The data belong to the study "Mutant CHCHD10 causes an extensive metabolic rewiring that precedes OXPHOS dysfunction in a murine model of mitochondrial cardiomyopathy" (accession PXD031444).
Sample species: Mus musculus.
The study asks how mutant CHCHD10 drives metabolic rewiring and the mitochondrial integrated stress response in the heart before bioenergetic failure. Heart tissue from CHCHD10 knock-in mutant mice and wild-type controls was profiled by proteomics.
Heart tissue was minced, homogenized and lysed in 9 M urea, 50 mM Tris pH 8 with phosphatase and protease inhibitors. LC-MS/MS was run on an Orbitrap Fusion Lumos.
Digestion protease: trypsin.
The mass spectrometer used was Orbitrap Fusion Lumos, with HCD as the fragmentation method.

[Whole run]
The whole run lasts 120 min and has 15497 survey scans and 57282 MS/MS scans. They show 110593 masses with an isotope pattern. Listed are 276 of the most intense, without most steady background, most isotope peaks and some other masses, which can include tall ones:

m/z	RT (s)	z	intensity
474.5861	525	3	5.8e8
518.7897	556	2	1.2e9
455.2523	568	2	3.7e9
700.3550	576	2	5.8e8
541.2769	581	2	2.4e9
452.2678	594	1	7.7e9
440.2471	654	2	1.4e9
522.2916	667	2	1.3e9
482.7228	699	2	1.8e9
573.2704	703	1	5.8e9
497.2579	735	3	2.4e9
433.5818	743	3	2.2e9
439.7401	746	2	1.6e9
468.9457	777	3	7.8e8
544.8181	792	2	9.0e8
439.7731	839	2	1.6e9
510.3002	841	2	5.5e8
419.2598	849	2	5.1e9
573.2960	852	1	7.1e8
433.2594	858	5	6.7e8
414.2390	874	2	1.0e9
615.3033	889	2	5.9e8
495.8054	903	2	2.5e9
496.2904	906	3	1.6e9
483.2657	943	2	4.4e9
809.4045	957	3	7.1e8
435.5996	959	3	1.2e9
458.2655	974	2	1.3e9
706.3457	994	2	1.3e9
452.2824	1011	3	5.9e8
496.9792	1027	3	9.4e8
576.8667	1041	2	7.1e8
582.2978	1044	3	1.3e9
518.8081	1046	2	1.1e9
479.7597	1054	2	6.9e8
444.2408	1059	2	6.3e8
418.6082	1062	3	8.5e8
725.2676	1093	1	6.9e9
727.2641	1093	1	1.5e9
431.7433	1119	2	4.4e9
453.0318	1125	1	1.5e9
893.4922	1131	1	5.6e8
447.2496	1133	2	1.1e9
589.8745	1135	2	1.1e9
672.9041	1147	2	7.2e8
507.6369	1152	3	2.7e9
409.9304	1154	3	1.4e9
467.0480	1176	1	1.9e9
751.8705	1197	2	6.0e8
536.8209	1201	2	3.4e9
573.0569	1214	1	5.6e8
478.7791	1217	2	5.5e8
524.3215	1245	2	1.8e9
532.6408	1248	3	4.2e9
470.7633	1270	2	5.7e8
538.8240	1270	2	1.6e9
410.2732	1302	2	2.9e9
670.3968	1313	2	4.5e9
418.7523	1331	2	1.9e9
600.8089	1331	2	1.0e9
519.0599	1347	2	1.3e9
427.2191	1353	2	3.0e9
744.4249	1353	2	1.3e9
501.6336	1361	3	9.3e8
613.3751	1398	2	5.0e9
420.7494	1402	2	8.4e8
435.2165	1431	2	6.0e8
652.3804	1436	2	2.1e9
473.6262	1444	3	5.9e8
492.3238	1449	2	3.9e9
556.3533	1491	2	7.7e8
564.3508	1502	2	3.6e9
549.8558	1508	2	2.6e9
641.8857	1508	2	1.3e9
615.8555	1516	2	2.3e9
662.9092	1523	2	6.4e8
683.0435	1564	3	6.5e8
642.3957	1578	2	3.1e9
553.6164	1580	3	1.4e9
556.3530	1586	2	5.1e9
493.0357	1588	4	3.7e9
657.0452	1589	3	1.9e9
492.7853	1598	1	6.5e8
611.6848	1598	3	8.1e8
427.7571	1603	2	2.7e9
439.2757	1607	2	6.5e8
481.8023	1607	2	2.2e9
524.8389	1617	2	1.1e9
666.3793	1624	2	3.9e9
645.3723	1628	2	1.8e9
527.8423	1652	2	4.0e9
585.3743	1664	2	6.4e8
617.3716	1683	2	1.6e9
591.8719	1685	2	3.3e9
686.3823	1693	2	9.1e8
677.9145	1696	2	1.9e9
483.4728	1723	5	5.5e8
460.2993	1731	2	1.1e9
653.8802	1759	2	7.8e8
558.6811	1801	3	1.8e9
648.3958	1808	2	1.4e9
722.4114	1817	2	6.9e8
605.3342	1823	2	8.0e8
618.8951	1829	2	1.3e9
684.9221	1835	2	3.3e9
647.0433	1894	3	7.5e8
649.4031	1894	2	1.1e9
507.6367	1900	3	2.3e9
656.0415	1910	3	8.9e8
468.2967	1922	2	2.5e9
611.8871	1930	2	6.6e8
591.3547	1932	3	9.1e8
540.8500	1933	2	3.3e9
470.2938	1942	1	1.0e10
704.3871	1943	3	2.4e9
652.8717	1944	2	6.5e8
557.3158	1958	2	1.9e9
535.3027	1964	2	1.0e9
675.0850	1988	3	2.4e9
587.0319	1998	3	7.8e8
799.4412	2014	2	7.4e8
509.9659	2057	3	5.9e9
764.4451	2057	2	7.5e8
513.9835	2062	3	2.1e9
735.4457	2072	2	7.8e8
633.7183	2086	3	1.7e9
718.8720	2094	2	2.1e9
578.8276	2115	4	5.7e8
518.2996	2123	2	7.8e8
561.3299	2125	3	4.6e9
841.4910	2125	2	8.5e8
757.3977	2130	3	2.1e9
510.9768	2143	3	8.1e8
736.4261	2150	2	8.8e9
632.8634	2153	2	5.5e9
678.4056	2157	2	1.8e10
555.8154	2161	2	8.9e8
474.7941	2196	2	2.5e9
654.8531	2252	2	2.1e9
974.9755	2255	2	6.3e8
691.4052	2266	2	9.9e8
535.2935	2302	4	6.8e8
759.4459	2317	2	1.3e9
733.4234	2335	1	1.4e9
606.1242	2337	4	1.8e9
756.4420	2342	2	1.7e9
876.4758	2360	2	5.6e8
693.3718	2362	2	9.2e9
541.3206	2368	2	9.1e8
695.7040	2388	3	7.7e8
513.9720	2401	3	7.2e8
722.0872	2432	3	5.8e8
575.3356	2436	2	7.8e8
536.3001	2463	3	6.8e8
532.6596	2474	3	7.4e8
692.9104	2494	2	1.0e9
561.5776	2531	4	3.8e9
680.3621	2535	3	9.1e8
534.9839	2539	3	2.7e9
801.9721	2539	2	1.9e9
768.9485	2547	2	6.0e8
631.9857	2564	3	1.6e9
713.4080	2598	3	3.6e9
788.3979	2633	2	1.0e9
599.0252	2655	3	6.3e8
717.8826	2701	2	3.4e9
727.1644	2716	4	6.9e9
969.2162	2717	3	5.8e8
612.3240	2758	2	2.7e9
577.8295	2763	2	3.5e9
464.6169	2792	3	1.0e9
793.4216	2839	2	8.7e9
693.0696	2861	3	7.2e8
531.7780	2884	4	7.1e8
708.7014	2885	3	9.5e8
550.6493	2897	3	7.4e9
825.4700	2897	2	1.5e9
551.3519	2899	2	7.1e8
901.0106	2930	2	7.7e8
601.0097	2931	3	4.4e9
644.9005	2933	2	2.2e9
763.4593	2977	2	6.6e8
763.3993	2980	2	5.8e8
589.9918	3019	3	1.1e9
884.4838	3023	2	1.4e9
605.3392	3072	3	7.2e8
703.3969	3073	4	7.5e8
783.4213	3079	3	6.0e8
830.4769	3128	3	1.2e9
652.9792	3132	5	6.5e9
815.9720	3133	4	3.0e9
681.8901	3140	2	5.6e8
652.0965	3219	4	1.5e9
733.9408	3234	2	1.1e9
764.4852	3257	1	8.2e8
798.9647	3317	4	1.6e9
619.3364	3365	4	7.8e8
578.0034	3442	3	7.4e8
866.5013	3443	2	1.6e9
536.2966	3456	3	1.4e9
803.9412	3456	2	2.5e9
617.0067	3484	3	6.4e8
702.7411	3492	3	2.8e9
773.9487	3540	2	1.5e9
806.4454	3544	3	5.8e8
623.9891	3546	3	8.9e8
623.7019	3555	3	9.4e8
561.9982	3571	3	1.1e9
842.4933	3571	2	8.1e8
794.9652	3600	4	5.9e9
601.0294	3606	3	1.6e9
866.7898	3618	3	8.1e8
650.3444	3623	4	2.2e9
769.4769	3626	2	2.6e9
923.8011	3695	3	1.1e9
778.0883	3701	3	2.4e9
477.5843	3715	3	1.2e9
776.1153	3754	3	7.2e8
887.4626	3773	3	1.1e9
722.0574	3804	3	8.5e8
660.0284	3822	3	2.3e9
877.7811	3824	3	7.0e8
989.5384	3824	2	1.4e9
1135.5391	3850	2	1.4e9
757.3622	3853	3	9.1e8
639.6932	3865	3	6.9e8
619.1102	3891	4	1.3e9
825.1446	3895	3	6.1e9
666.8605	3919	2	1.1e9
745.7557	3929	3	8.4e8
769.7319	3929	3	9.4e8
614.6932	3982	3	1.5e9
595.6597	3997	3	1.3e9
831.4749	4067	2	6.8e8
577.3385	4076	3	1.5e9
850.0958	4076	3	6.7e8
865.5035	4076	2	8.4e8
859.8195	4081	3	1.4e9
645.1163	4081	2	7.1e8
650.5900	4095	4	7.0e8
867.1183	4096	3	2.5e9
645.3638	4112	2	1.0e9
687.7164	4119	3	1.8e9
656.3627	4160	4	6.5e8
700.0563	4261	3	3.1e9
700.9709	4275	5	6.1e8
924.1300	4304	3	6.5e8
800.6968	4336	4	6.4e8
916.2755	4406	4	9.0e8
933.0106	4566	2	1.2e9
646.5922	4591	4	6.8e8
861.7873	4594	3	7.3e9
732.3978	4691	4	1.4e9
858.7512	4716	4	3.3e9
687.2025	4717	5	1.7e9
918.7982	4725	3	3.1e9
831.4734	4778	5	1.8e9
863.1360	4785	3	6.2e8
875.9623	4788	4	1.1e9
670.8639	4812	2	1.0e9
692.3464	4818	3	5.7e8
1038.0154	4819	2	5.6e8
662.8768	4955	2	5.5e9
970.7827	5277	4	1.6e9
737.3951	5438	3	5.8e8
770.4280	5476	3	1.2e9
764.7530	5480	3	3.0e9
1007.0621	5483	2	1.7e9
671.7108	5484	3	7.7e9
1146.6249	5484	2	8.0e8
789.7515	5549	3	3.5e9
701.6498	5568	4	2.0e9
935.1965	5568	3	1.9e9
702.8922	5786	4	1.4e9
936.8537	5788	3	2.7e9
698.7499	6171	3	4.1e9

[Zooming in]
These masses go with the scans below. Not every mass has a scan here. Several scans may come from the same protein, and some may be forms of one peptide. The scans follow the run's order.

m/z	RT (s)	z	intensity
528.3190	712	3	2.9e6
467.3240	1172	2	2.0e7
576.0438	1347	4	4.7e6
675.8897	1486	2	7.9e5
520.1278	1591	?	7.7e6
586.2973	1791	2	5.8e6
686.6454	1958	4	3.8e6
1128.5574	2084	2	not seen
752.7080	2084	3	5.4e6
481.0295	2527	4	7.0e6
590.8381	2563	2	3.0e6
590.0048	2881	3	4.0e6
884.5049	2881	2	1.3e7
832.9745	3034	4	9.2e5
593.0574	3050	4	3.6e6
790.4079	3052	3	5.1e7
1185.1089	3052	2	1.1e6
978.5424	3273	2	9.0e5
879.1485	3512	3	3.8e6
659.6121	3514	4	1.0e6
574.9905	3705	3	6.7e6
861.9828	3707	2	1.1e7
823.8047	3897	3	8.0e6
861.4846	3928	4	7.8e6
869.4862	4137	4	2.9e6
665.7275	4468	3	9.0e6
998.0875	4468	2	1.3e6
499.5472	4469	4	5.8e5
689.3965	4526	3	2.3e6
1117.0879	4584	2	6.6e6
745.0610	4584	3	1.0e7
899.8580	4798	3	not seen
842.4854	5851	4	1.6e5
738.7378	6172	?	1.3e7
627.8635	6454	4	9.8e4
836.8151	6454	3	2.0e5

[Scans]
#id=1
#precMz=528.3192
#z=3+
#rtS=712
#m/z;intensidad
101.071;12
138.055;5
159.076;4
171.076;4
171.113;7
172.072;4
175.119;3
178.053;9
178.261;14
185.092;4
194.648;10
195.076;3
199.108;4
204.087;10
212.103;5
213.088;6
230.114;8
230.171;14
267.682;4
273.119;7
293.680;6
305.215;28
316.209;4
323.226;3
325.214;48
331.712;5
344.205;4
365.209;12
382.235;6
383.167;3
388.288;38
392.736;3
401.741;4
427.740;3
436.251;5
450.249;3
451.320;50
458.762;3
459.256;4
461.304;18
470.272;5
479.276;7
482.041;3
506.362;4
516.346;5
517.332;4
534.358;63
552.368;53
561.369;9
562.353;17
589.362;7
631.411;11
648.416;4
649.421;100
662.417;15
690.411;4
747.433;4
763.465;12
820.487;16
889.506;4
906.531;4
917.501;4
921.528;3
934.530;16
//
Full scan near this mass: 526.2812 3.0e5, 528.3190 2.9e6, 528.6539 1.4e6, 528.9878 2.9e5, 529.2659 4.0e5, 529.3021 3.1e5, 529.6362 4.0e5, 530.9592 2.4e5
Interpreted peaks: 451.320 -> y(1) | 552.368 -> y(2) | 649.421 -> y(3) | 325.214 -> y(3)++ | 921.528 -> y(6) | 534.358 -> b(2) | 267.682 -> b(2)++ | 662.417 -> b(3) | 331.712 -> b(3)++ | 763.465 -> b(4) | 382.235 -> b(4)++ | 820.487 -> b(5) | 934.530 -> b(6) | 631.411 -> y(3)-H2O | 316.209 -> y(3)-H2O++ | 516.346 -> b(2)-H2O | 517.332 -> b(2)-NH3 | 401.741 -> b(5)-H2O++ | 917.501 -> b(6)-NH3 | 458.762 -> b(6)-H2O++ | 459.256 -> b(6)-NH3++ | 506.362 -> a(2) | 906.531 -> a(6) | 159.076 -> internal TG | 171.113 -> internal PT-CO | 172.072 -> internal GN | 199.108 -> internal PT | 212.103 -> internal NP | 230.114 -> internal QT | 273.119 -> internal TGN | 561.369 -> internal K(tmtpro)Q | 101.071 -> imm Q | 305.215 -> intact tag
Candidate: TK(tmtpro)QTGNPTK(tmtpro)
Estimated confidence: very strong, 99%

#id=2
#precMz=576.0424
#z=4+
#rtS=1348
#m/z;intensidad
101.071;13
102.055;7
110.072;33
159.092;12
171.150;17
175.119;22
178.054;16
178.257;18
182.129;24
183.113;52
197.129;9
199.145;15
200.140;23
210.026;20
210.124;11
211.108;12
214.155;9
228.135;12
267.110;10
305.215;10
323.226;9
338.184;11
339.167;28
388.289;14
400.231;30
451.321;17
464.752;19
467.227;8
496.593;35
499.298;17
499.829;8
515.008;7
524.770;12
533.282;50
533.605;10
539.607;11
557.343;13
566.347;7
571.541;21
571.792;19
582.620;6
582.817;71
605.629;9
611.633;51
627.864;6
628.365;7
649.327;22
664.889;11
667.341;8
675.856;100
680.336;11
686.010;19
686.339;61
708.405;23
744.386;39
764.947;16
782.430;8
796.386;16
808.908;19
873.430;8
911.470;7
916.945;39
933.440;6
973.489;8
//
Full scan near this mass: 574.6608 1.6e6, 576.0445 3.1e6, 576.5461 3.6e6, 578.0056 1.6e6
Interpreted peaks: none made
Candidate: no confident match

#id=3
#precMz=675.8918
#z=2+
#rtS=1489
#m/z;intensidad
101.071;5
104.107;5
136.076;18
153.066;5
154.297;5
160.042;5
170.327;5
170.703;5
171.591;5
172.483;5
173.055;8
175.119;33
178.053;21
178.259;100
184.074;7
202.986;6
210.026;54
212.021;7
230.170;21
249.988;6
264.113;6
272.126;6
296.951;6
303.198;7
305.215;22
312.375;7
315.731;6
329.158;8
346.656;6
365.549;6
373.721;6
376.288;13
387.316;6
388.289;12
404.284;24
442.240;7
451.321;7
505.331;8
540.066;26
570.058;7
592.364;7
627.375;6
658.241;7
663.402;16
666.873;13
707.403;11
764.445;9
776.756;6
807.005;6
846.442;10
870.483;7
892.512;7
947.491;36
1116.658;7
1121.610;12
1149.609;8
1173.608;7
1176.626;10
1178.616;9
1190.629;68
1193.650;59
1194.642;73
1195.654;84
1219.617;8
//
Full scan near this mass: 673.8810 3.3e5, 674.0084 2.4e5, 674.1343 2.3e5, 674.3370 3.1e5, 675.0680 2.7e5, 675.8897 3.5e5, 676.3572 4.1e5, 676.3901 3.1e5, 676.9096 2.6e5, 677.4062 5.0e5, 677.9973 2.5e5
Interpreted peaks: 175.119 -> y(1) | 846.442 -> y(8) | 947.491 -> y(9) | 404.284 -> b(1) | 505.331 -> b(2) | 592.364 -> b(3) | 663.402 -> b(4) | 764.445 -> b(5) | 892.512 -> b(6) | 329.158 -> y(3)-NH3 | 442.240 -> y(4)-NH3 | 376.288 -> a(1) | 101.071 -> imm Q | 305.215 -> intact tag
Candidate: (tmtpro)-VTSATQLNGR
Estimated confidence: strong, 90%

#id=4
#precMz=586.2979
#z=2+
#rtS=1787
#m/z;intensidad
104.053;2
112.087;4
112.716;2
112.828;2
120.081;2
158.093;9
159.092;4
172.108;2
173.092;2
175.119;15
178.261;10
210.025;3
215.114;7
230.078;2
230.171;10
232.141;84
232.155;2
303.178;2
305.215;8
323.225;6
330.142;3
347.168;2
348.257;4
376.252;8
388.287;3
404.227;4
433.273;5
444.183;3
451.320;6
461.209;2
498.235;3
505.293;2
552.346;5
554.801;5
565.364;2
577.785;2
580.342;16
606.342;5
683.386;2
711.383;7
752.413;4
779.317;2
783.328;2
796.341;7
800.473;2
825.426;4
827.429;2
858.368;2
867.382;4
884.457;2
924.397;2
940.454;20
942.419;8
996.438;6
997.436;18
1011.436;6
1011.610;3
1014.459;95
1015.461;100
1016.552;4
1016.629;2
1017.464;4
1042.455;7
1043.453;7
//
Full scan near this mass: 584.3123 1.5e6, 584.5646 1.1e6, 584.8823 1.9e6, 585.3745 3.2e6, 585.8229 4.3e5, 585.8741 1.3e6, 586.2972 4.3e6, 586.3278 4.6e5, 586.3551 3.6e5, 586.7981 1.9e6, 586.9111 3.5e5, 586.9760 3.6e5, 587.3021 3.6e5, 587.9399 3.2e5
Interpreted peaks: 175.119 -> y(1) | 232.141 -> y(2) | 347.168 -> y(3) | 461.209 -> y(4) | 796.341 -> y(7) | 376.252 -> b(1) | 433.273 -> b(2) | 580.342 -> b(3) | 711.383 -> b(4) | 825.426 -> b(5) | 940.454 -> b(6) | 158.093 -> y(1)-NH3 | 215.114 -> y(2)-NH3 | 330.142 -> y(3)-NH3 | 444.183 -> y(4)-NH3 | 779.317 -> y(7)-NH3 | 348.257 -> a(1) | 552.346 -> a(3) | 683.386 -> a(4) | 577.785 -> precursor-NH3++ | 104.053 -> imm M | 112.087 -> imm R-NH3 | 120.081 -> imm F | 305.215 -> intact tag
Candidate: (tmtpro)-AGFMNDGR
Estimated confidence: very strong, 99%

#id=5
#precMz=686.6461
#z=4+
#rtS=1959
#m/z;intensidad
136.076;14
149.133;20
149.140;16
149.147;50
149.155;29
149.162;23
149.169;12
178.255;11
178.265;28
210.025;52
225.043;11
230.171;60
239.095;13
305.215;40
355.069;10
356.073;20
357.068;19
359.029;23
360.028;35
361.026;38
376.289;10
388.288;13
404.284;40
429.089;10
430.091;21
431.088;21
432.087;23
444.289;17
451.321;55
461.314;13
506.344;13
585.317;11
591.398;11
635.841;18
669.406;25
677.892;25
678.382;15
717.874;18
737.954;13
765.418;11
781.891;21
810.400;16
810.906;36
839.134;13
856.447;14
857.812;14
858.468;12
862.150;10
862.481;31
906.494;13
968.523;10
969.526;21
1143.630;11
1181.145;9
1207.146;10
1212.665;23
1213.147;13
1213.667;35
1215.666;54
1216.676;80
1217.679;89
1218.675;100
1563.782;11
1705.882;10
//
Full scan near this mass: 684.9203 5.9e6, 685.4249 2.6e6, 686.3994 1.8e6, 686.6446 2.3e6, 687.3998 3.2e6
Interpreted peaks: 451.321 -> y(1) | 506.344 -> y(3)++ | 591.398 -> y(5)++ | 461.314 -> b(1) | 585.317 -> b(8)++ | 635.841 -> b(9)++ | 781.891 -> b(11)++ | 810.400 -> b(12)++ | 669.406 -> b(3)-NH3 | 136.076 -> imm Y | 305.215 -> intact tag
Candidate: (tmtpro)-RPQPEEGATYEGIQK(tmtpro)K(tmtpro)
Estimated confidence: strong, 90%

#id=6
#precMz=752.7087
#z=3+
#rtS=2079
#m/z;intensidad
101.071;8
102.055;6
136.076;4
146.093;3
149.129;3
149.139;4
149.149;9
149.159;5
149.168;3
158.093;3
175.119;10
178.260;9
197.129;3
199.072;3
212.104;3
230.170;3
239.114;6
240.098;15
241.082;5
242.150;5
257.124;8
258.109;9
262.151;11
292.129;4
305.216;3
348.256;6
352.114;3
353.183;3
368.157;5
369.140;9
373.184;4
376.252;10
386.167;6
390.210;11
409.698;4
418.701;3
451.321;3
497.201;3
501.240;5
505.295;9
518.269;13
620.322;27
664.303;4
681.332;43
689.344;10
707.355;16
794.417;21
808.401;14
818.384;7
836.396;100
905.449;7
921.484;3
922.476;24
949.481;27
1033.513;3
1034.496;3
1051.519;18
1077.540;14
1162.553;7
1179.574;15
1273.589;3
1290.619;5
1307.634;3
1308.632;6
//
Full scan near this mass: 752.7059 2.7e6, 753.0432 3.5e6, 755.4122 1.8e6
Interpreted peaks: 175.119 -> y(1) | 262.151 -> y(2) | 390.210 -> y(3) | 518.269 -> y(4) | 681.332 -> y(5) | 794.417 -> y(6) | 922.476 -> y(7) | 1051.519 -> y(8) | 1179.574 -> y(9) | 1307.634 -> y(10) | 376.252 -> b(1) | 505.295 -> b(2) | 620.322 -> b(3) | 707.355 -> b(4) | 836.396 -> b(5) | 949.481 -> b(6) | 1077.540 -> b(7) | 158.093 -> y(1)-NH3 | 373.184 -> y(3)-NH3 | 501.240 -> y(4)-NH3 | 664.303 -> y(5)-NH3 | 905.449 -> y(7)-NH3 | 1033.513 -> y(8)-H2O | 1034.496 -> y(8)-NH3 | 1162.553 -> y(9)-NH3 | 1290.619 -> y(10)-NH3 | 689.344 -> b(4)-H2O | 818.384 -> b(5)-H2O | 348.256 -> a(1) | 808.401 -> a(5) | 921.484 -> a(6) | 240.098 -> internal QE-H2O | 242.150 -> internal IQ | 257.124 -> internal QQ | 258.109 -> internal QE | 292.129 -> internal YQ | 368.157 -> internal QQE-H2O | 386.167 -> internal QQE | 101.071 -> imm Q | 102.055 -> imm E | 136.076 -> imm Y | 305.216 -> intact tag
Candidate: (tmtpro)-AEDSEIQQEQIYQQSR
Estimated confidence: very strong, 99%

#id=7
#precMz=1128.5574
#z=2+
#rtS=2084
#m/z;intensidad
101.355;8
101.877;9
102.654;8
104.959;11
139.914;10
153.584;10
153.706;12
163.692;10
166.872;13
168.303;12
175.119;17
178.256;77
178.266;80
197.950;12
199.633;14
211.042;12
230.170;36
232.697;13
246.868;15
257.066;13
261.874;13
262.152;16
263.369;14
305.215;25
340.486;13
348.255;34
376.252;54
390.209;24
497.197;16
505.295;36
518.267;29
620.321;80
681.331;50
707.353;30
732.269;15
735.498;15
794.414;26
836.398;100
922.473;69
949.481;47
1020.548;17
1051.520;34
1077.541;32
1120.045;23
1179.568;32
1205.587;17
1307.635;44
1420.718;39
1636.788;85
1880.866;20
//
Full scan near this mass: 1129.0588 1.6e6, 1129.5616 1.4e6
Same neutral mass as scan 6, in a different charge state and at about the same time. Shared peaks include that scan's y(3), y(4), y(5), y(6), y(7), y(8), y(9) and y(10).
Interpreted peaks: 175.119 -> y(1) | 262.152 -> y(2) | 390.209 -> y(3) | 518.267 -> y(4) | 681.331 -> y(5) | 794.414 -> y(6) | 922.473 -> y(7) | 1051.520 -> y(8) | 1179.568 -> y(9) | 1307.635 -> y(10) | 1420.718 -> y(11) | 1636.788 -> y(13) | 1880.866 -> y(15) | 376.252 -> b(1) | 505.295 -> b(2) | 620.321 -> b(3) | 707.353 -> b(4) | 836.398 -> b(5) | 949.481 -> b(6) | 1077.541 -> b(7) | 1205.587 -> b(8) | 348.255 -> a(1) | 1120.045 -> precursor-NH3++ | 305.215 -> intact tag
Candidate: (tmtpro)-AEDSEIQQEQIYQQSR
Estimated confidence: very strong, 99%

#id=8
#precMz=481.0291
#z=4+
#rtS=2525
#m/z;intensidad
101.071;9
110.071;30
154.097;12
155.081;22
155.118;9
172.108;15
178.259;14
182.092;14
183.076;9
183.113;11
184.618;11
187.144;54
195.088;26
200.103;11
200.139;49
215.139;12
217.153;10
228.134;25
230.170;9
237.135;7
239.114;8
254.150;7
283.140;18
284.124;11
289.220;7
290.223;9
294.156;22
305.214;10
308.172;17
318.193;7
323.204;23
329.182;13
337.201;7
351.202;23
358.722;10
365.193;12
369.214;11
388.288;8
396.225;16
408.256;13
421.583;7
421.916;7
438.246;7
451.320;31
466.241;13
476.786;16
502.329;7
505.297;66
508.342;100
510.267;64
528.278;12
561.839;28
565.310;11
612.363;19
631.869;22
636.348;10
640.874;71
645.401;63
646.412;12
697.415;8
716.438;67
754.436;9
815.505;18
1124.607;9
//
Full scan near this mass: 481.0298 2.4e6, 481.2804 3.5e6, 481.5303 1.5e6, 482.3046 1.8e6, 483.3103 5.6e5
Interpreted peaks: 451.320 -> y(1) | 508.342 -> y(2) | 645.401 -> y(3) | 323.204 -> y(3)++ | 716.438 -> y(4) | 358.722 -> y(4)++ | 815.505 -> y(5) | 408.256 -> y(5)++ | 476.786 -> y(6)++ | 318.193 -> y(6)+++ | 505.297 -> y(7)++ | 337.201 -> y(7)+++ | 561.839 -> y(8)++ | 612.363 -> y(9)++ | 640.874 -> y(10)++ | 697.415 -> y(11)++ | 754.436 -> y(12)++ | 200.103 -> b(2) | 528.278 -> b(5) | 631.869 -> y(10)-H2O++ | 182.092 -> b(2)-H2O | 183.076 -> b(2)-NH3 | 283.140 -> b(3)-H2O | 284.124 -> b(3)-NH3 | 396.225 -> b(4)-H2O | 510.267 -> b(5)-H2O | 101.071 -> a(1) | 172.108 -> a(2) | 187.144 -> internal TI-CO | 195.088 -> internal GH | 200.139 -> internal IN-CO | 215.139 -> internal TI | 228.134 -> internal IN | 237.135 -> internal HV | 294.156 -> internal GHV | 308.172 -> internal IGH | 329.182 -> internal TIN | 365.193 -> internal GHVA | 110.071 -> imm H | 305.214 -> intact tag
Candidate: QATINIGTIGHVAHGK(tmtpro)
Estimated confidence: very strong, 99%

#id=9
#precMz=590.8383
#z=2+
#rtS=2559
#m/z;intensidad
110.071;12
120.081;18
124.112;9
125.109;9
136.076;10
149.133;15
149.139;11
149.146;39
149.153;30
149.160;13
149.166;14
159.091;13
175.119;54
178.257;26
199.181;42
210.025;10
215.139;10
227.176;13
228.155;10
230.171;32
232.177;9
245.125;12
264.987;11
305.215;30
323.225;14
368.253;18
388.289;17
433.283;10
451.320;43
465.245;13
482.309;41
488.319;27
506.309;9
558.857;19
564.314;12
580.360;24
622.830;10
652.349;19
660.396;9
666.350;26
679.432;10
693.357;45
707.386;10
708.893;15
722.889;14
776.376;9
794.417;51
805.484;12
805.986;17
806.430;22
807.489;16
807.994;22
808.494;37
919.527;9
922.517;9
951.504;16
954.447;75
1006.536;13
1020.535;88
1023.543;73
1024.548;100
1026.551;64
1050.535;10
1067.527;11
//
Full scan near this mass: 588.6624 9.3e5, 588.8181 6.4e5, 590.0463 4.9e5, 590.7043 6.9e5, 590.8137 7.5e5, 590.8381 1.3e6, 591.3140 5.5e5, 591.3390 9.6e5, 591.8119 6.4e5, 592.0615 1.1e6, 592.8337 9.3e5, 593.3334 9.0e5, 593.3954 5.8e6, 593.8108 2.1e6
Interpreted peaks: 175.119 -> y(1) | 488.319 -> y(4) | 465.245 -> b(1) | 564.314 -> b(2) | 693.357 -> b(3) | 919.527 -> b(5) | 245.125 -> y(2)-NH3 | 305.215 -> intact tag
Candidate: (tmtpro)-C(cam)VEILSR
Estimated confidence: strong, 90%

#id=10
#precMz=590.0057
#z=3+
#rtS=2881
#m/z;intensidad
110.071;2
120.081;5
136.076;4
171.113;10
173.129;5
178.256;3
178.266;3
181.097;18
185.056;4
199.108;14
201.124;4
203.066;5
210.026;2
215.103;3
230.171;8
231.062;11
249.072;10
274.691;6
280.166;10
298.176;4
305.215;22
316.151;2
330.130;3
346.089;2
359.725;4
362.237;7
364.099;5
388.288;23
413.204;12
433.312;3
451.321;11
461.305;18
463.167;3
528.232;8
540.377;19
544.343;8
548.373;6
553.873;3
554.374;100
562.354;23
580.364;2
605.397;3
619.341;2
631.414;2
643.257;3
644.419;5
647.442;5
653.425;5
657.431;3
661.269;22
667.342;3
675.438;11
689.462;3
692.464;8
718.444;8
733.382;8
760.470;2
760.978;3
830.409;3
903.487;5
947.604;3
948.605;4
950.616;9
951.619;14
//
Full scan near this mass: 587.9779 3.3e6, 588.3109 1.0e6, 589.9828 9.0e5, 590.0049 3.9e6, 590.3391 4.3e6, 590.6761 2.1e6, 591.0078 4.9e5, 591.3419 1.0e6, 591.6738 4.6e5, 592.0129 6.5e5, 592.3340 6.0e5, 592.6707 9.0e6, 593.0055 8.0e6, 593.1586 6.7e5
Interpreted peaks: 249.072 -> y(2) | 364.099 -> y(3) | 463.167 -> y(4) | 661.269 -> y(6) | 362.237 -> b(1) | 461.305 -> b(2) | 562.354 -> b(3) | 675.438 -> b(4) | 554.374 -> b(5)++ | 653.425 -> b(7)++ | 760.470 -> b(9)++ | 231.062 -> y(2)-H2O | 346.089 -> y(3)-H2O | 643.257 -> y(6)-H2O | 544.343 -> b(3)-H2O | 657.431 -> b(4)-H2O | 644.419 -> b(7)-H2O++ | 433.312 -> a(2) | 647.442 -> a(4) | 171.113 -> internal PT-CO | 173.129 -> internal VT-CO | 181.097 -> internal PT-H2O | 199.108 -> internal PT | 201.124 -> internal VT | 215.103 -> internal VD | 280.166 -> internal PTV-H2O | 298.176 -> internal PTV | 316.151 -> internal TVD | 330.130 -> internal VDD | 413.204 -> internal PTVD | 528.232 -> internal PTVDD | 631.414 -> internal K(tmtpro)PT | 305.215 -> intact tag | 760.978 -> b(9)++ iso1
Candidate: (tmtpro)-GVTIK(tmtpro)PTVDDD
Estimated confidence: very strong, 99%

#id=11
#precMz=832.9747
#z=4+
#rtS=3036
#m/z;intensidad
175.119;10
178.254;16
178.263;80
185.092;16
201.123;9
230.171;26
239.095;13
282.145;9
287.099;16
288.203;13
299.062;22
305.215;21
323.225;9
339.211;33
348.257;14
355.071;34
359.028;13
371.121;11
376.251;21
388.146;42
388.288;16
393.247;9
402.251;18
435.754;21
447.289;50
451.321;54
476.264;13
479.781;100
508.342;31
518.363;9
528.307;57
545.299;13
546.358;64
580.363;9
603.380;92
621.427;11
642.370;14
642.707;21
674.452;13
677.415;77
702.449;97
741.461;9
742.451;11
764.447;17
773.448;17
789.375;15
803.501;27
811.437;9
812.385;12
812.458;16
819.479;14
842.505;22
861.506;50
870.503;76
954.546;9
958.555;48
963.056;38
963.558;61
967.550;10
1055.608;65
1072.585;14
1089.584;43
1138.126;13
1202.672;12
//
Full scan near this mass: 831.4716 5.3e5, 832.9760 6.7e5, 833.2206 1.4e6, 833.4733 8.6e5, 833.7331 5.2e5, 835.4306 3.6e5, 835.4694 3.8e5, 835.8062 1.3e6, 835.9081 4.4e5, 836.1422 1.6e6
Interpreted peaks: 451.321 -> y(1) | 580.363 -> y(2) | 677.415 -> y(3) | 339.211 -> y(3)++ | 764.447 -> y(4) | 861.506 -> y(5) | 958.555 -> y(6) | 479.781 -> y(6)++ | 1055.608 -> y(7) | 528.307 -> y(7)++ | 963.056 -> y(12)++ | 642.370 -> y(12)+++ | 376.251 -> b(1) | 447.289 -> b(2) | 546.358 -> b(3) | 603.380 -> b(4) | 702.449 -> b(5) | 803.501 -> b(6) | 1089.584 -> b(9) | 1202.672 -> b(10) | 954.546 -> y(12)-NH3++ | 842.505 -> b(7)-H2O | 348.257 -> a(1) | 518.363 -> a(3) | 674.452 -> a(5) | 185.092 -> internal PS | 201.123 -> internal VT | 282.145 -> internal PPS | 287.099 -> internal GND | 388.146 -> internal TGND | 741.461 -> internal PPNK(tmtpro) | 773.448 -> internal PNK(tmtpro)E | 870.503 -> internal PPNK(tmtpro)E | 967.550 -> internal PPNK(tmtpro)EP | 305.215 -> intact tag | 642.707 -> y(12)+++ iso1 | 963.558 -> y(12)++ iso1
Candidate: (tmtpro)-AAVGVTGNDITTPPNK(tmtpro)EPPPSPEK(tmtpro)
Estimated confidence: very strong, 99%

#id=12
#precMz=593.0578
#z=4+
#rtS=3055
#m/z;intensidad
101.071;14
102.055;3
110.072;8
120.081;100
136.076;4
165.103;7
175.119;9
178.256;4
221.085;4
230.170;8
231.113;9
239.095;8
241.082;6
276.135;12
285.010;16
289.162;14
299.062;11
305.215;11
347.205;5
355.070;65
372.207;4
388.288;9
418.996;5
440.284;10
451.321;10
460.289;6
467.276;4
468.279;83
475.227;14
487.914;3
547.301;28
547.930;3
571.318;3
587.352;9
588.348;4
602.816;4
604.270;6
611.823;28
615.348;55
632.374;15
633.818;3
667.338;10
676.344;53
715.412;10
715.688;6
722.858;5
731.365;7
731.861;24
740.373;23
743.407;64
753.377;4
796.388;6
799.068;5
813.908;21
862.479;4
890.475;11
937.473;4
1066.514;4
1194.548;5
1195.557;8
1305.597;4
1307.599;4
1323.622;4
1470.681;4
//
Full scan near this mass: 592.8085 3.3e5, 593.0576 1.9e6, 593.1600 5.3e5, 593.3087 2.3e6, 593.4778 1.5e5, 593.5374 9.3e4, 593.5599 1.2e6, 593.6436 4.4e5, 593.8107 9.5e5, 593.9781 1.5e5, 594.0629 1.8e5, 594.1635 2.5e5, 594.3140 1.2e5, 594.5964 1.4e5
Interpreted peaks: 175.119 -> y(1) | 289.162 -> y(2) | 475.227 -> y(4) | 604.270 -> y(5) | 547.301 -> y(7)++ | 611.823 -> y(8)++ | 676.344 -> y(9)++ | 740.373 -> y(10)++ | 813.908 -> y(11)++ | 468.279 -> b(1) | 615.348 -> b(2) | 743.407 -> b(3) | 890.475 -> b(4) | 602.816 -> y(8)-H2O++ | 667.338 -> y(9)-H2O++ | 731.365 -> y(10)-H2O++ | 731.861 -> y(10)-NH3++ | 440.284 -> a(1) | 587.352 -> a(2) | 715.412 -> a(3) | 862.479 -> a(4) | 276.135 -> internal FQ | 101.071 -> imm Q | 102.055 -> imm E | 120.081 -> imm F | 136.076 -> imm Y | 305.215 -> intact tag
Candidate: (tmtpro)-YFQFQEEGK(tmtpro)EGENR
Estimated confidence: very strong, 99%

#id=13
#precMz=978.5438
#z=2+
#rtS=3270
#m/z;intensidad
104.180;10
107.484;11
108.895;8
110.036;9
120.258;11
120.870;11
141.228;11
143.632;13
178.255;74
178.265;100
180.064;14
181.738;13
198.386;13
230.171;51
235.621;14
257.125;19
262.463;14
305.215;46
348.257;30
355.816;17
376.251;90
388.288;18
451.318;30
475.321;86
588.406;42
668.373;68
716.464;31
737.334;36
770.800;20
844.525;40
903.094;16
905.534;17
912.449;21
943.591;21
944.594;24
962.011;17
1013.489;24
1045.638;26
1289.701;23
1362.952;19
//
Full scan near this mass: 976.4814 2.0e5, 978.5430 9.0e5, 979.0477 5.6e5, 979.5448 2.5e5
Interpreted peaks: 451.318 -> y(1) | 668.373 -> y(3) | 912.449 -> y(5) | 1013.489 -> y(6) | 376.251 -> b(1) | 475.321 -> b(2) | 588.406 -> b(3) | 716.464 -> b(4) | 844.525 -> b(5) | 943.591 -> b(6) | 348.257 -> a(1) | 257.125 -> internal QQ | 305.215 -> intact tag | 944.594 -> b(6) iso1
Candidate: (tmtpro)-AVLQQVTEDGC(cam)K(tmtpro)
Estimated confidence: very strong, 99%

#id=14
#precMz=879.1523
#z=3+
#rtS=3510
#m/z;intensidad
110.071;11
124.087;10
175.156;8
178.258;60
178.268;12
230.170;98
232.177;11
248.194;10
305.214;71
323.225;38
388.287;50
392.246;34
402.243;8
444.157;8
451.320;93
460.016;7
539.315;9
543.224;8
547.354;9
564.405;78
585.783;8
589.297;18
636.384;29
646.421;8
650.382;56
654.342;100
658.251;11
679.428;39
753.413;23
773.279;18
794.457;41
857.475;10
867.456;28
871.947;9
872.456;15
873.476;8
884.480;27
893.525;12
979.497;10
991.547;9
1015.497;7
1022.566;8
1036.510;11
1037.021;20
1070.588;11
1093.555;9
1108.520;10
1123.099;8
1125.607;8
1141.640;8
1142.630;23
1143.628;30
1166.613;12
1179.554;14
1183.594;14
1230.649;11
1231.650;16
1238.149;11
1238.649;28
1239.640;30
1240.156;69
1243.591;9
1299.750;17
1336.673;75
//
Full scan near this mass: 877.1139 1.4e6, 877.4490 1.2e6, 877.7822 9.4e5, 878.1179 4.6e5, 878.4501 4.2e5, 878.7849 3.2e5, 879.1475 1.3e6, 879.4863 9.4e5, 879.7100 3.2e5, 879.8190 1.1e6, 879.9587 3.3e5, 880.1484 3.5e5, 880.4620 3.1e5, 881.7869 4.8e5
Interpreted peaks: 451.320 -> y(1) | 564.405 -> y(2) | 679.428 -> y(3) | 794.457 -> y(4) | 893.525 -> y(5) | 1022.566 -> y(6) | 1336.673 -> y(9) | 991.547 -> y(12)++ | 392.246 -> b(1) | 539.315 -> b(2) | 654.342 -> b(3) | 753.413 -> b(4) | 867.456 -> b(5) | 1299.750 -> b(6) | 650.382 -> b(6)++ | 871.947 -> b(10)++ | 1036.510 -> b(13)++ | 873.476 -> precursor-NH3+++ | 444.157 -> internal PGC(cam)E | 543.224 -> internal PGC(cam)EV | 547.354 -> internal NK(tmtpro) | 646.421 -> internal VNK(tmtpro) | 658.251 -> internal PGC(cam)EVD | 305.214 -> intact tag | 872.456 -> b(10)++ iso1
Candidate: (tmtpro)-SFDVNK(tmtpro)PGC(cam)EVDDLK(tmtpro)
Estimated confidence: strong, 90%

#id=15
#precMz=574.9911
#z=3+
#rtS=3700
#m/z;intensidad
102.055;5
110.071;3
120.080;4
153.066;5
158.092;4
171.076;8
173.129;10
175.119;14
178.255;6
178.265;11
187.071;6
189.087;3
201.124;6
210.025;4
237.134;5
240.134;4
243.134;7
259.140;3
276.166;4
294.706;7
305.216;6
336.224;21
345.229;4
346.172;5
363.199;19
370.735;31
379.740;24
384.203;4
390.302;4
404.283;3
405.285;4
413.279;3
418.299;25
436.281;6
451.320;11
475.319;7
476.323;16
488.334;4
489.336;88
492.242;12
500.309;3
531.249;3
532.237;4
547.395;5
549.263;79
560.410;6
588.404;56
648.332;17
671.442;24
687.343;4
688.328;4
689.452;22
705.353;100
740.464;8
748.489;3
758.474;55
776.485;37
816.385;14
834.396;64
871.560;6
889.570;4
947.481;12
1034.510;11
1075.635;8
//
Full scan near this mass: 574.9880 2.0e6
Interpreted peaks: 175.119 -> y(1) | 276.166 -> y(2) | 363.199 -> y(3) | 492.242 -> y(4) | 549.263 -> y(5) | 648.332 -> y(6) | 705.353 -> y(7) | 834.396 -> y(8) | 947.481 -> y(9) | 1034.510 -> y(10) | 418.299 -> b(1) | 489.336 -> b(2) | 588.404 -> b(3) | 689.452 -> b(4) | 776.485 -> b(5) | 889.570 -> b(6) | 1075.635 -> b(8) | 158.092 -> y(1)-NH3 | 259.140 -> y(2)-NH3 | 346.172 -> y(3)-NH3 | 531.249 -> y(5)-H2O | 532.237 -> y(5)-NH3 | 687.343 -> y(7)-H2O | 688.328 -> y(7)-NH3 | 816.385 -> y(8)-H2O | 671.442 -> b(4)-H2O | 758.474 -> b(5)-H2O | 871.560 -> b(6)-H2O | 390.302 -> a(1) | 560.410 -> a(3) | 748.489 -> a(5) | 171.076 -> internal TS-H2O | 173.129 -> internal VT-CO | 187.071 -> internal EG | 189.087 -> internal TS | 201.124 -> internal VT | 243.134 -> internal LE | 102.055 -> imm E | 305.216 -> intact tag
Candidate: (tmtpro)-LAVTSLEGVGESTR
Estimated confidence: very strong, 99%

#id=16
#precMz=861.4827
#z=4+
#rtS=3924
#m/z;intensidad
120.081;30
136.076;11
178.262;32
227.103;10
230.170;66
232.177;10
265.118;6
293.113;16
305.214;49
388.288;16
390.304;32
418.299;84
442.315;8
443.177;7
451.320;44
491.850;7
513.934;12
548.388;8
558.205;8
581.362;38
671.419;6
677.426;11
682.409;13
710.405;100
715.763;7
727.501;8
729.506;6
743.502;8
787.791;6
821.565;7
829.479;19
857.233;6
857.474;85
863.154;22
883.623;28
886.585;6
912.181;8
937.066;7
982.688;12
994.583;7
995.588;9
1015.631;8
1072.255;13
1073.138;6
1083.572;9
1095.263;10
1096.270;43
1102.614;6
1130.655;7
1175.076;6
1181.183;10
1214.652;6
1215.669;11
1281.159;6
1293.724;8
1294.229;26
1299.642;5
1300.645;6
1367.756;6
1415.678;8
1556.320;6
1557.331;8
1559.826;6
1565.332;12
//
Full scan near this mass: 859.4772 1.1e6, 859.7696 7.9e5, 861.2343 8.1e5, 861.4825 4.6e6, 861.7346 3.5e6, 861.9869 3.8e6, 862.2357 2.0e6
Interpreted peaks: 451.320 -> y(1) | 883.623 -> y(2) | 442.315 -> y(2)++ | 982.688 -> y(3) | 491.850 -> y(3)++ | 548.388 -> y(4)++ | 821.565 -> y(6)++ | 1293.724 -> y(14)++ | 418.299 -> b(1) | 581.362 -> b(2) | 710.405 -> b(3) | 857.474 -> b(4) | 1083.572 -> b(6) | 1299.642 -> b(8) | 390.304 -> a(1) | 682.409 -> a(3) | 829.479 -> a(4) | 857.233 -> precursor-NH3++++ | 227.103 -> internal PE | 265.118 -> internal YE-CO | 293.113 -> internal YE | 443.177 -> internal PETD | 558.205 -> internal PETDD | 120.081 -> imm F | 136.076 -> imm Y | 305.214 -> intact tag | 1300.645 -> b(8) iso1
Candidate: (tmtpro)-IYEFPETDDEEENK(tmtpro)LVK(tmtpro)K(tmtpro)
Estimated confidence: very strong, 99%

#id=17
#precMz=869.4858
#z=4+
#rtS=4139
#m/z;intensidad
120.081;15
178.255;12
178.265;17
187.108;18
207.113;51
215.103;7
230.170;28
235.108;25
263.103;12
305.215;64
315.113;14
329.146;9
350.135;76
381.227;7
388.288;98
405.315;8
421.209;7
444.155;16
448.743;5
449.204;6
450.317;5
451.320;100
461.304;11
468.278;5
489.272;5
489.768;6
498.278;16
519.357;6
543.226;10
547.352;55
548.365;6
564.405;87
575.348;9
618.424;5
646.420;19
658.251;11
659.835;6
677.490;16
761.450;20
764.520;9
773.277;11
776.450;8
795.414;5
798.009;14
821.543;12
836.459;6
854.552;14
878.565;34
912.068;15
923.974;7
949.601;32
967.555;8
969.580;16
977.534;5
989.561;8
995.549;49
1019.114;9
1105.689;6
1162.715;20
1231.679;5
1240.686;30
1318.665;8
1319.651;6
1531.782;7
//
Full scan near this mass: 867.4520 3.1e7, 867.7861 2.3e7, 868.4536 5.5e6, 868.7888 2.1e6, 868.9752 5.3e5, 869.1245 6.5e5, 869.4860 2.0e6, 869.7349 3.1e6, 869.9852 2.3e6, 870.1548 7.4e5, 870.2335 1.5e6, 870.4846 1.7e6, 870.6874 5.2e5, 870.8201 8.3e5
Interpreted peaks: 451.320 -> y(1) | 564.405 -> y(2) | 677.490 -> y(3) | 764.520 -> y(4) | 821.543 -> y(5) | 878.565 -> y(6) | 949.601 -> y(7) | 1105.689 -> y(9) | 1162.715 -> y(10) | 798.009 -> y(11)++ | 854.552 -> y(12)++ | 912.068 -> y(13)++ | 969.580 -> y(14)++ | 1019.114 -> y(15)++ | 1240.686 -> y(19)++ | 235.108 -> b(2) | 350.135 -> b(3) | 449.204 -> b(4) | 995.549 -> b(6) | 498.278 -> b(6)++ | 1231.679 -> y(19)-H2O++ | 977.534 -> b(6)-H2O | 489.272 -> b(6)-H2O++ | 489.768 -> b(6)-NH3++ | 207.113 -> a(2) | 421.209 -> a(4) | 967.555 -> a(6) | 187.108 -> internal DV-CO | 215.103 -> internal DV | 263.103 -> internal FD | 315.113 -> internal PGC(cam) | 329.146 -> internal DVN | 444.155 -> internal PGC(cam)E | 519.357 -> internal NK(tmtpro)-CO | 543.226 -> internal PGC(cam)EV | 547.352 -> internal NK(tmtpro) | 646.420 -> internal VNK(tmtpro) | 658.251 -> internal PGC(cam)EVD | 761.450 -> internal DVNK(tmtpro) | 776.450 -> internal DDLK(tmtpro) | 120.081 -> imm F | 305.215 -> intact tag
Candidate: SFDVNK(tmtpro)PGC(cam)EVDDLK(tmtpro)GGVAGGSILK(tmtpro)
Estimated confidence: very strong, 99%

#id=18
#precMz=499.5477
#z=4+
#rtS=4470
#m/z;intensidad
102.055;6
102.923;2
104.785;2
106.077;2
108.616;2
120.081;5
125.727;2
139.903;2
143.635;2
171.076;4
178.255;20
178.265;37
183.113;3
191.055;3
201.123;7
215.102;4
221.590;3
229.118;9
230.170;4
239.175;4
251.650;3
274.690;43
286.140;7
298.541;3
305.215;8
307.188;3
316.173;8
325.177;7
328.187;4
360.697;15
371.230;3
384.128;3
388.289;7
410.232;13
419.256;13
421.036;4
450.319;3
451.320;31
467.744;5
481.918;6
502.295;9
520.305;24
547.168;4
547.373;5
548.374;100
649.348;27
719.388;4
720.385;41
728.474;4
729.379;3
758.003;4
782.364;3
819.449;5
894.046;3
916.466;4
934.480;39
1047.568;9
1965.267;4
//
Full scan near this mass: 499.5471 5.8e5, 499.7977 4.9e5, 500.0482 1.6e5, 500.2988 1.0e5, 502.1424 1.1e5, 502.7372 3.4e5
Interpreted peaks: 451.320 -> y(1) | 548.374 -> y(2) | 274.690 -> y(2)++ | 419.256 -> b(1) | 520.305 -> b(2) | 649.348 -> b(3) | 720.385 -> b(4) | 819.449 -> b(5) | 934.480 -> b(6) | 1047.568 -> b(7) | 502.295 -> b(2)-H2O | 916.466 -> b(6)-H2O | 183.113 -> internal VT-H2O | 201.123 -> internal VT | 215.102 -> internal VD | 229.118 -> internal DL | 286.140 -> internal AVD | 328.187 -> internal VDL | 102.055 -> imm E | 305.215 -> intact tag
Candidate: (tmtpro)-NTEAVDLVTSLPK(tmtpro)
Estimated confidence: very strong, 99%

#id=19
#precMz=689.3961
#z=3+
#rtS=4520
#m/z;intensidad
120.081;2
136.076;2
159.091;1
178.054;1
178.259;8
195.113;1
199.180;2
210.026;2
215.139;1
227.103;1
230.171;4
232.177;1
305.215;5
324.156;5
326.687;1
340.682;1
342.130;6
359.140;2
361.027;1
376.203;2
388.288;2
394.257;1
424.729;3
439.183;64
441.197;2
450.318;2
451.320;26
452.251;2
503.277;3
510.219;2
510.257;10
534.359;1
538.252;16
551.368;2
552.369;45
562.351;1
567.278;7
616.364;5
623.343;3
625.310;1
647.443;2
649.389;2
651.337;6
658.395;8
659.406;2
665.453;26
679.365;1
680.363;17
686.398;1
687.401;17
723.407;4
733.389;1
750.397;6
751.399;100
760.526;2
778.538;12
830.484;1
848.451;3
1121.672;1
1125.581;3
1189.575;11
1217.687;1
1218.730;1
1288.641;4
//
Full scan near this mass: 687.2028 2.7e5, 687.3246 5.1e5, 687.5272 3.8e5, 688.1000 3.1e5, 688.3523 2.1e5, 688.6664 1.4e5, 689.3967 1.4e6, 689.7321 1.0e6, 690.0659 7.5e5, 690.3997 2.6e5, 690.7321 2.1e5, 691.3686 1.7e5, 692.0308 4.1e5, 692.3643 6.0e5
Interpreted peaks: 451.320 -> y(1) | 552.369 -> y(2) | 665.453 -> y(3) | 778.538 -> y(4) | 1121.672 -> y(7) | 1218.730 -> y(8) | 658.395 -> y(9)++ | 452.251 -> b(1) | 567.278 -> b(2) | 680.363 -> b(3) | 751.399 -> b(4) | 848.451 -> b(5) | 1189.575 -> b(8) | 1288.641 -> b(9) | 534.359 -> y(2)-H2O | 647.443 -> y(3)-H2O | 760.526 -> y(4)-H2O | 649.389 -> y(9)-H2O++ | 503.277 -> b(2)-CH4SO | 616.364 -> b(3)-CH4SO | 687.401 -> b(4)-CH4SO | 733.389 -> b(4)-H2O | 1125.581 -> b(8)-CH4SO | 723.407 -> a(4) | 195.113 -> internal PP | 215.139 -> internal LT | 227.103 -> internal PE | 324.156 -> internal PPE | 342.130 -> internal PED | 439.183 -> internal PPED | 441.197 -> internal PEDV | 538.252 -> internal PPEDV | 651.337 -> internal PPEDVL | 305.215 -> intact tag
Candidate: (tmtpro)-M(ox)DLAPPEDVLLTK(tmtpro)
Estimated confidence: very strong, 99%

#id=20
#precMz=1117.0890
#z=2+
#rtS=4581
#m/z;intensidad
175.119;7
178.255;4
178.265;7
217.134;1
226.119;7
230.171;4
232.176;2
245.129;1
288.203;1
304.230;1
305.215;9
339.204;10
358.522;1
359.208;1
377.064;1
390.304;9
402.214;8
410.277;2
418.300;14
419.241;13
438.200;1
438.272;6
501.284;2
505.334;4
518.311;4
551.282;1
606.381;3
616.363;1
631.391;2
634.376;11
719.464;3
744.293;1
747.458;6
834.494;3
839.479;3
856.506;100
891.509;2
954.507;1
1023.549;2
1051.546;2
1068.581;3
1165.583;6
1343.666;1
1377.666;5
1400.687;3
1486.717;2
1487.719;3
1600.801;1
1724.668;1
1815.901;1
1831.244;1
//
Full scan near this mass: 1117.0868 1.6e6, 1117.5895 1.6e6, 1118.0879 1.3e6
Interpreted peaks: 175.119 -> y(1) | 419.241 -> y(3) | 518.311 -> y(4) | 631.391 -> y(5) | 856.506 -> y(7) | 1068.581 -> y(9) | 1486.717 -> y(13) | 1815.901 -> y(16) | 418.300 -> b(1) | 505.334 -> b(2) | 634.376 -> b(3) | 747.458 -> b(4) | 834.494 -> b(5) | 891.509 -> b(6) | 1051.546 -> b(7) | 1165.583 -> b(8) | 1377.666 -> b(10) | 402.214 -> y(3)-NH3 | 501.284 -> y(4)-NH3 | 839.479 -> y(7)-NH3 | 954.507 -> y(8)-NH3 | 616.363 -> b(3)-H2O | 390.304 -> a(1) | 606.381 -> a(3) | 719.464 -> a(4) | 1023.549 -> a(7) | 217.134 -> internal PF-CO | 226.119 -> internal PQ | 245.129 -> internal PF | 339.204 -> internal PQI | 438.200 -> internal PDPQ | 438.272 -> internal PQIV | 551.282 -> internal PDPQI | 305.215 -> intact tag | 1487.719 -> y(13) iso1
Candidate: (tmtpro)-ISELSGC(cam)NPDPQIVPFR
Estimated confidence: very strong, 99%

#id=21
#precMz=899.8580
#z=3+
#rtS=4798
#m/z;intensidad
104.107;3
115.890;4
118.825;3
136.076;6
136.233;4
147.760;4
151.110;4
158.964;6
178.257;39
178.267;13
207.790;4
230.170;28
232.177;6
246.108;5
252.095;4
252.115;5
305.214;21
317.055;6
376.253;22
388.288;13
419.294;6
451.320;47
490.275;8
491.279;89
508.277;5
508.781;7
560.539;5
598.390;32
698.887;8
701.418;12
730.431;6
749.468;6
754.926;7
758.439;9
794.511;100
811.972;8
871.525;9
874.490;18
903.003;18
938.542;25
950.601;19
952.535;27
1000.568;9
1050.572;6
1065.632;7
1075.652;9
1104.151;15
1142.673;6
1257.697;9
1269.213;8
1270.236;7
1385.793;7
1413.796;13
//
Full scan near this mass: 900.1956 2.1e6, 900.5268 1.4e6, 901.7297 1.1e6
Interpreted peaks: 451.320 -> y(1) | 598.390 -> y(2) | 794.511 -> y(4) | 950.601 -> y(6) | 1065.632 -> y(7) | 749.468 -> y(8)++ | 1104.151 -> y(15)++ | 376.253 -> b(1) | 491.279 -> b(2) | 701.418 -> b(4) | 758.439 -> b(5) | 871.525 -> b(6) | 1000.568 -> b(7) | 874.490 -> b(11)++ | 903.003 -> b(12)++ | 952.535 -> b(13)++ | 305.214 -> intact tag
Candidate: (tmtpro)-ADPLGLEAEK(tmtpro)DGVPVFK(tmtpro)
Estimated confidence: very strong, 99%

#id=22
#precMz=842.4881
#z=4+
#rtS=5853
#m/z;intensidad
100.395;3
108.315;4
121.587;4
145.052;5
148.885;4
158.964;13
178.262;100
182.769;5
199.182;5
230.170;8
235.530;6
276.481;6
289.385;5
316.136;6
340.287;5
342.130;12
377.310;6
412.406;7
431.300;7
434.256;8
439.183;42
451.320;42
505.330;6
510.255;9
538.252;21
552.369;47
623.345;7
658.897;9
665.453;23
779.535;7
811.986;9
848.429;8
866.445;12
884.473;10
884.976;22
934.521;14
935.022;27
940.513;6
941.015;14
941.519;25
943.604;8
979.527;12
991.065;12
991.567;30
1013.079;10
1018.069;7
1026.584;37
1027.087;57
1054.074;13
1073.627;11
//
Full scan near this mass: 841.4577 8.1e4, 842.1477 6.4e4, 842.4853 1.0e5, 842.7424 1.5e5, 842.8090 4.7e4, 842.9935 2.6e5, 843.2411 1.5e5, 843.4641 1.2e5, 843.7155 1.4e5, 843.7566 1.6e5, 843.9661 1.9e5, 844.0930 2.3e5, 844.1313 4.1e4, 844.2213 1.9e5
Relative to scan 19, this peptide measures about 1300.76 Da heavier. The peaks in common include that scan's y(1), y(2) and y(3).
Interpreted peaks: 451.320 -> y(1) | 552.369 -> y(2) | 665.453 -> y(3) | 434.256 -> b(1) | 866.445 -> b(5) | 979.527 -> b(6) | 934.521 -> b(11)++ | 991.065 -> b(12)++ | 1026.584 -> b(13)++ | 848.429 -> b(5)-H2O | 1018.069 -> b(13)-NH3++ | 342.130 -> internal PED | 439.183 -> internal PPED | 538.252 -> internal PPEDV | 935.022 -> b(11)++ iso1 | 1027.087 -> b(13)++ iso1
Candidate: (tmtpro)-ETETTLPIK(tmtpro)MDLAPPEDVLLTK(tmtpro)
Estimated confidence: strong, 90%

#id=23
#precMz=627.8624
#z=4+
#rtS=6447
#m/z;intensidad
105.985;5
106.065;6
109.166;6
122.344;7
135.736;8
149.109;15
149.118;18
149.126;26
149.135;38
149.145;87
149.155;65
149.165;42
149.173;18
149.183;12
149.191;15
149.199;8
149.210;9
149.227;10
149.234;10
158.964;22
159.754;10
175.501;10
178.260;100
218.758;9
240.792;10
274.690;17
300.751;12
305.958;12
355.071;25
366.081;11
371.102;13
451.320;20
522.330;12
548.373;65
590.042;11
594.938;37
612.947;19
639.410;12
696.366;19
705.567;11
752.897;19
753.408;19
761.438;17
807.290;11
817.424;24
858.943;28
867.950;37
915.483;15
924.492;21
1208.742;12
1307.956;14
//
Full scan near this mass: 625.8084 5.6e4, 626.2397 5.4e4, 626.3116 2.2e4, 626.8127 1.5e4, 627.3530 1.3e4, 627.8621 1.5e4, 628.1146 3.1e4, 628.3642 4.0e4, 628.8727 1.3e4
Interpreted peaks: 451.320 -> y(1) | 548.373 -> y(2) | 274.690 -> y(2)++ | 761.438 -> b(4) | 696.366 -> b(9)++ | 817.424 -> b(11)++ | 867.950 -> b(12)++ | 924.492 -> b(13)++ | 858.943 -> b(12)-H2O++ | 915.483 -> b(13)-H2O++
Candidate: (tmtpro)-VLEDVREDMLETLIPK(tmtpro)
Estimated confidence: very strong, 99%

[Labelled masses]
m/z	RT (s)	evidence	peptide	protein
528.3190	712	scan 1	TK(tmtpro)QTGNPTK(tmtpro)	Pcyox1
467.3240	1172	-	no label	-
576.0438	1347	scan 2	no label	-
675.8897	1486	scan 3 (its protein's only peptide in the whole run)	(tmtpro)-VTSATQLNGR	Lsm14b (rests on one peptide)
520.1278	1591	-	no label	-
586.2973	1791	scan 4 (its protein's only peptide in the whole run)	(tmtpro)-AGFMNDGR	Aox1 (rests on one peptide)
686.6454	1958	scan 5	(tmtpro)-RPQPEEGATYEGIQK(tmtpro)K(tmtpro)	Aldh1l1
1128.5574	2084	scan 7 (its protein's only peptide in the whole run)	(tmtpro)-AEDSEIQQEQIYQQSR	UPF0449 protein C19orf25 homolog (Q9D7E4) (rests on one peptide)
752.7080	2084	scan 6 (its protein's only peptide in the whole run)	(tmtpro)-AEDSEIQQEQIYQQSR	UPF0449 protein C19orf25 homolog (Q9D7E4) (rests on one peptide)
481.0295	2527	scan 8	QATINIGTIGHVAHGK(tmtpro)	Eif2s3x (or a close relative)
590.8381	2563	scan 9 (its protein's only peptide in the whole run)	(tmtpro)-C(cam)VEILSR	Ilvbl (rests on one peptide)
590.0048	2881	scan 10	(tmtpro)-GVTIK(tmtpro)PTVDDD	Eif2s3x
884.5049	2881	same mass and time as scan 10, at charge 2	(tmtpro)-GVTIK(tmtpro)PTVDDD	Eif2s3x
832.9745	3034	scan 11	(tmtpro)-AAVGVTGNDITTPPNK(tmtpro)EPPPSPEK(tmtpro)	Map4
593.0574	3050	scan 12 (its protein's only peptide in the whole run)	(tmtpro)-YFQFQEEGK(tmtpro)EGENR	Arpc2 (rests on one peptide)
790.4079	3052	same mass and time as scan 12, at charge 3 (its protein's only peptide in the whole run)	(tmtpro)-YFQFQEEGK(tmtpro)EGENR	Arpc2 (rests on one peptide)
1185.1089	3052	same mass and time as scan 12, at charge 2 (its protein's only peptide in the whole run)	(tmtpro)-YFQFQEEGK(tmtpro)EGENR	Arpc2 (rests on one peptide)
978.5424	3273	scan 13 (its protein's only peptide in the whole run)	(tmtpro)-AVLQQVTEDGC(cam)K(tmtpro)	Rars2 (rests on one peptide)
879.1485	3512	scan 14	(tmtpro)-SFDVNK(tmtpro)PGC(cam)EVDDLK(tmtpro)	Eif2s3x (or a close relative)
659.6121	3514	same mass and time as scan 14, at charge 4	(tmtpro)-SFDVNK(tmtpro)PGC(cam)EVDDLK(tmtpro)	Eif2s3x (or a close relative)
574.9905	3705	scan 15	(tmtpro)-LAVTSLEGVGESTR	Fdxr
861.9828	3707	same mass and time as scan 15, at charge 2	(tmtpro)-LAVTSLEGVGESTR	Fdxr
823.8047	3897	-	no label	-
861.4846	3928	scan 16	(tmtpro)-IYEFPETDDEEENK(tmtpro)LVK(tmtpro)K(tmtpro)	Septin7
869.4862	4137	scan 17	SFDVNK(tmtpro)PGC(cam)EVDDLK(tmtpro)GGVAGGSILK(tmtpro)	Eif2s3x (or a close relative)
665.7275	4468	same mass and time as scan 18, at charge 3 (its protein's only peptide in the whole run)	(tmtpro)-NTEAVDLVTSLPK(tmtpro)	Mrpl27 (rests on one peptide)
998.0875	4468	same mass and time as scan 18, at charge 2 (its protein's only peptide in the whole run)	(tmtpro)-NTEAVDLVTSLPK(tmtpro)	Mrpl27 (rests on one peptide)
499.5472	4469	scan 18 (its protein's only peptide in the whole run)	(tmtpro)-NTEAVDLVTSLPK(tmtpro)	Mrpl27 (rests on one peptide)
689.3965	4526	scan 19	(tmtpro)-M(ox)DLAPPEDVLLTK(tmtpro)	Map4
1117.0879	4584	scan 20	(tmtpro)-ISELSGC(cam)NPDPQIVPFR	L2hgdh
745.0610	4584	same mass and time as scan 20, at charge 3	(tmtpro)-ISELSGC(cam)NPDPQIVPFR	L2hgdh
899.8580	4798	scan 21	(tmtpro)-ADPLGLEAEK(tmtpro)DGVPVFK(tmtpro)	Aldh1l1
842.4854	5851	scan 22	(tmtpro)-ETETTLPIK(tmtpro)MDLAPPEDVLLTK(tmtpro)	Map4
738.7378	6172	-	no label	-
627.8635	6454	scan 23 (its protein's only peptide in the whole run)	(tmtpro)-VLEDVREDMLETLIPK(tmtpro)	Gpkow (rests on one peptide)
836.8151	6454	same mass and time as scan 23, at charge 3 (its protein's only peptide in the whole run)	(tmtpro)-VLEDVREDMLETLIPK(tmtpro)	Gpkow (rests on one peptide)

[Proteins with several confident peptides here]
- Scans 5 and 21: 2 peptides of Cytosolic 10-formyltetrahydrofolate dehydrogenase (Aldh1l1, Q8R0Y6). These scans cover residues 39-55 and 191-206 of its 902 residues.
- Scans 8, 10, 14 and 17: 4 peptides of Eukaryotic translation initiation factor 2 subunit 3, X-linked (Eif2s3x, Q9Z0N1). These scans cover residues 39-54, 261-285 and 462-472 of its 472 residues. 3 of the peptides could also come from a close relative.
- Scans 11, 19 and 22: 3 peptides of Microtubule-associated protein 4 (Map4, P27546). These scans cover residues 348-369 and 647-670 of its 1125 residues.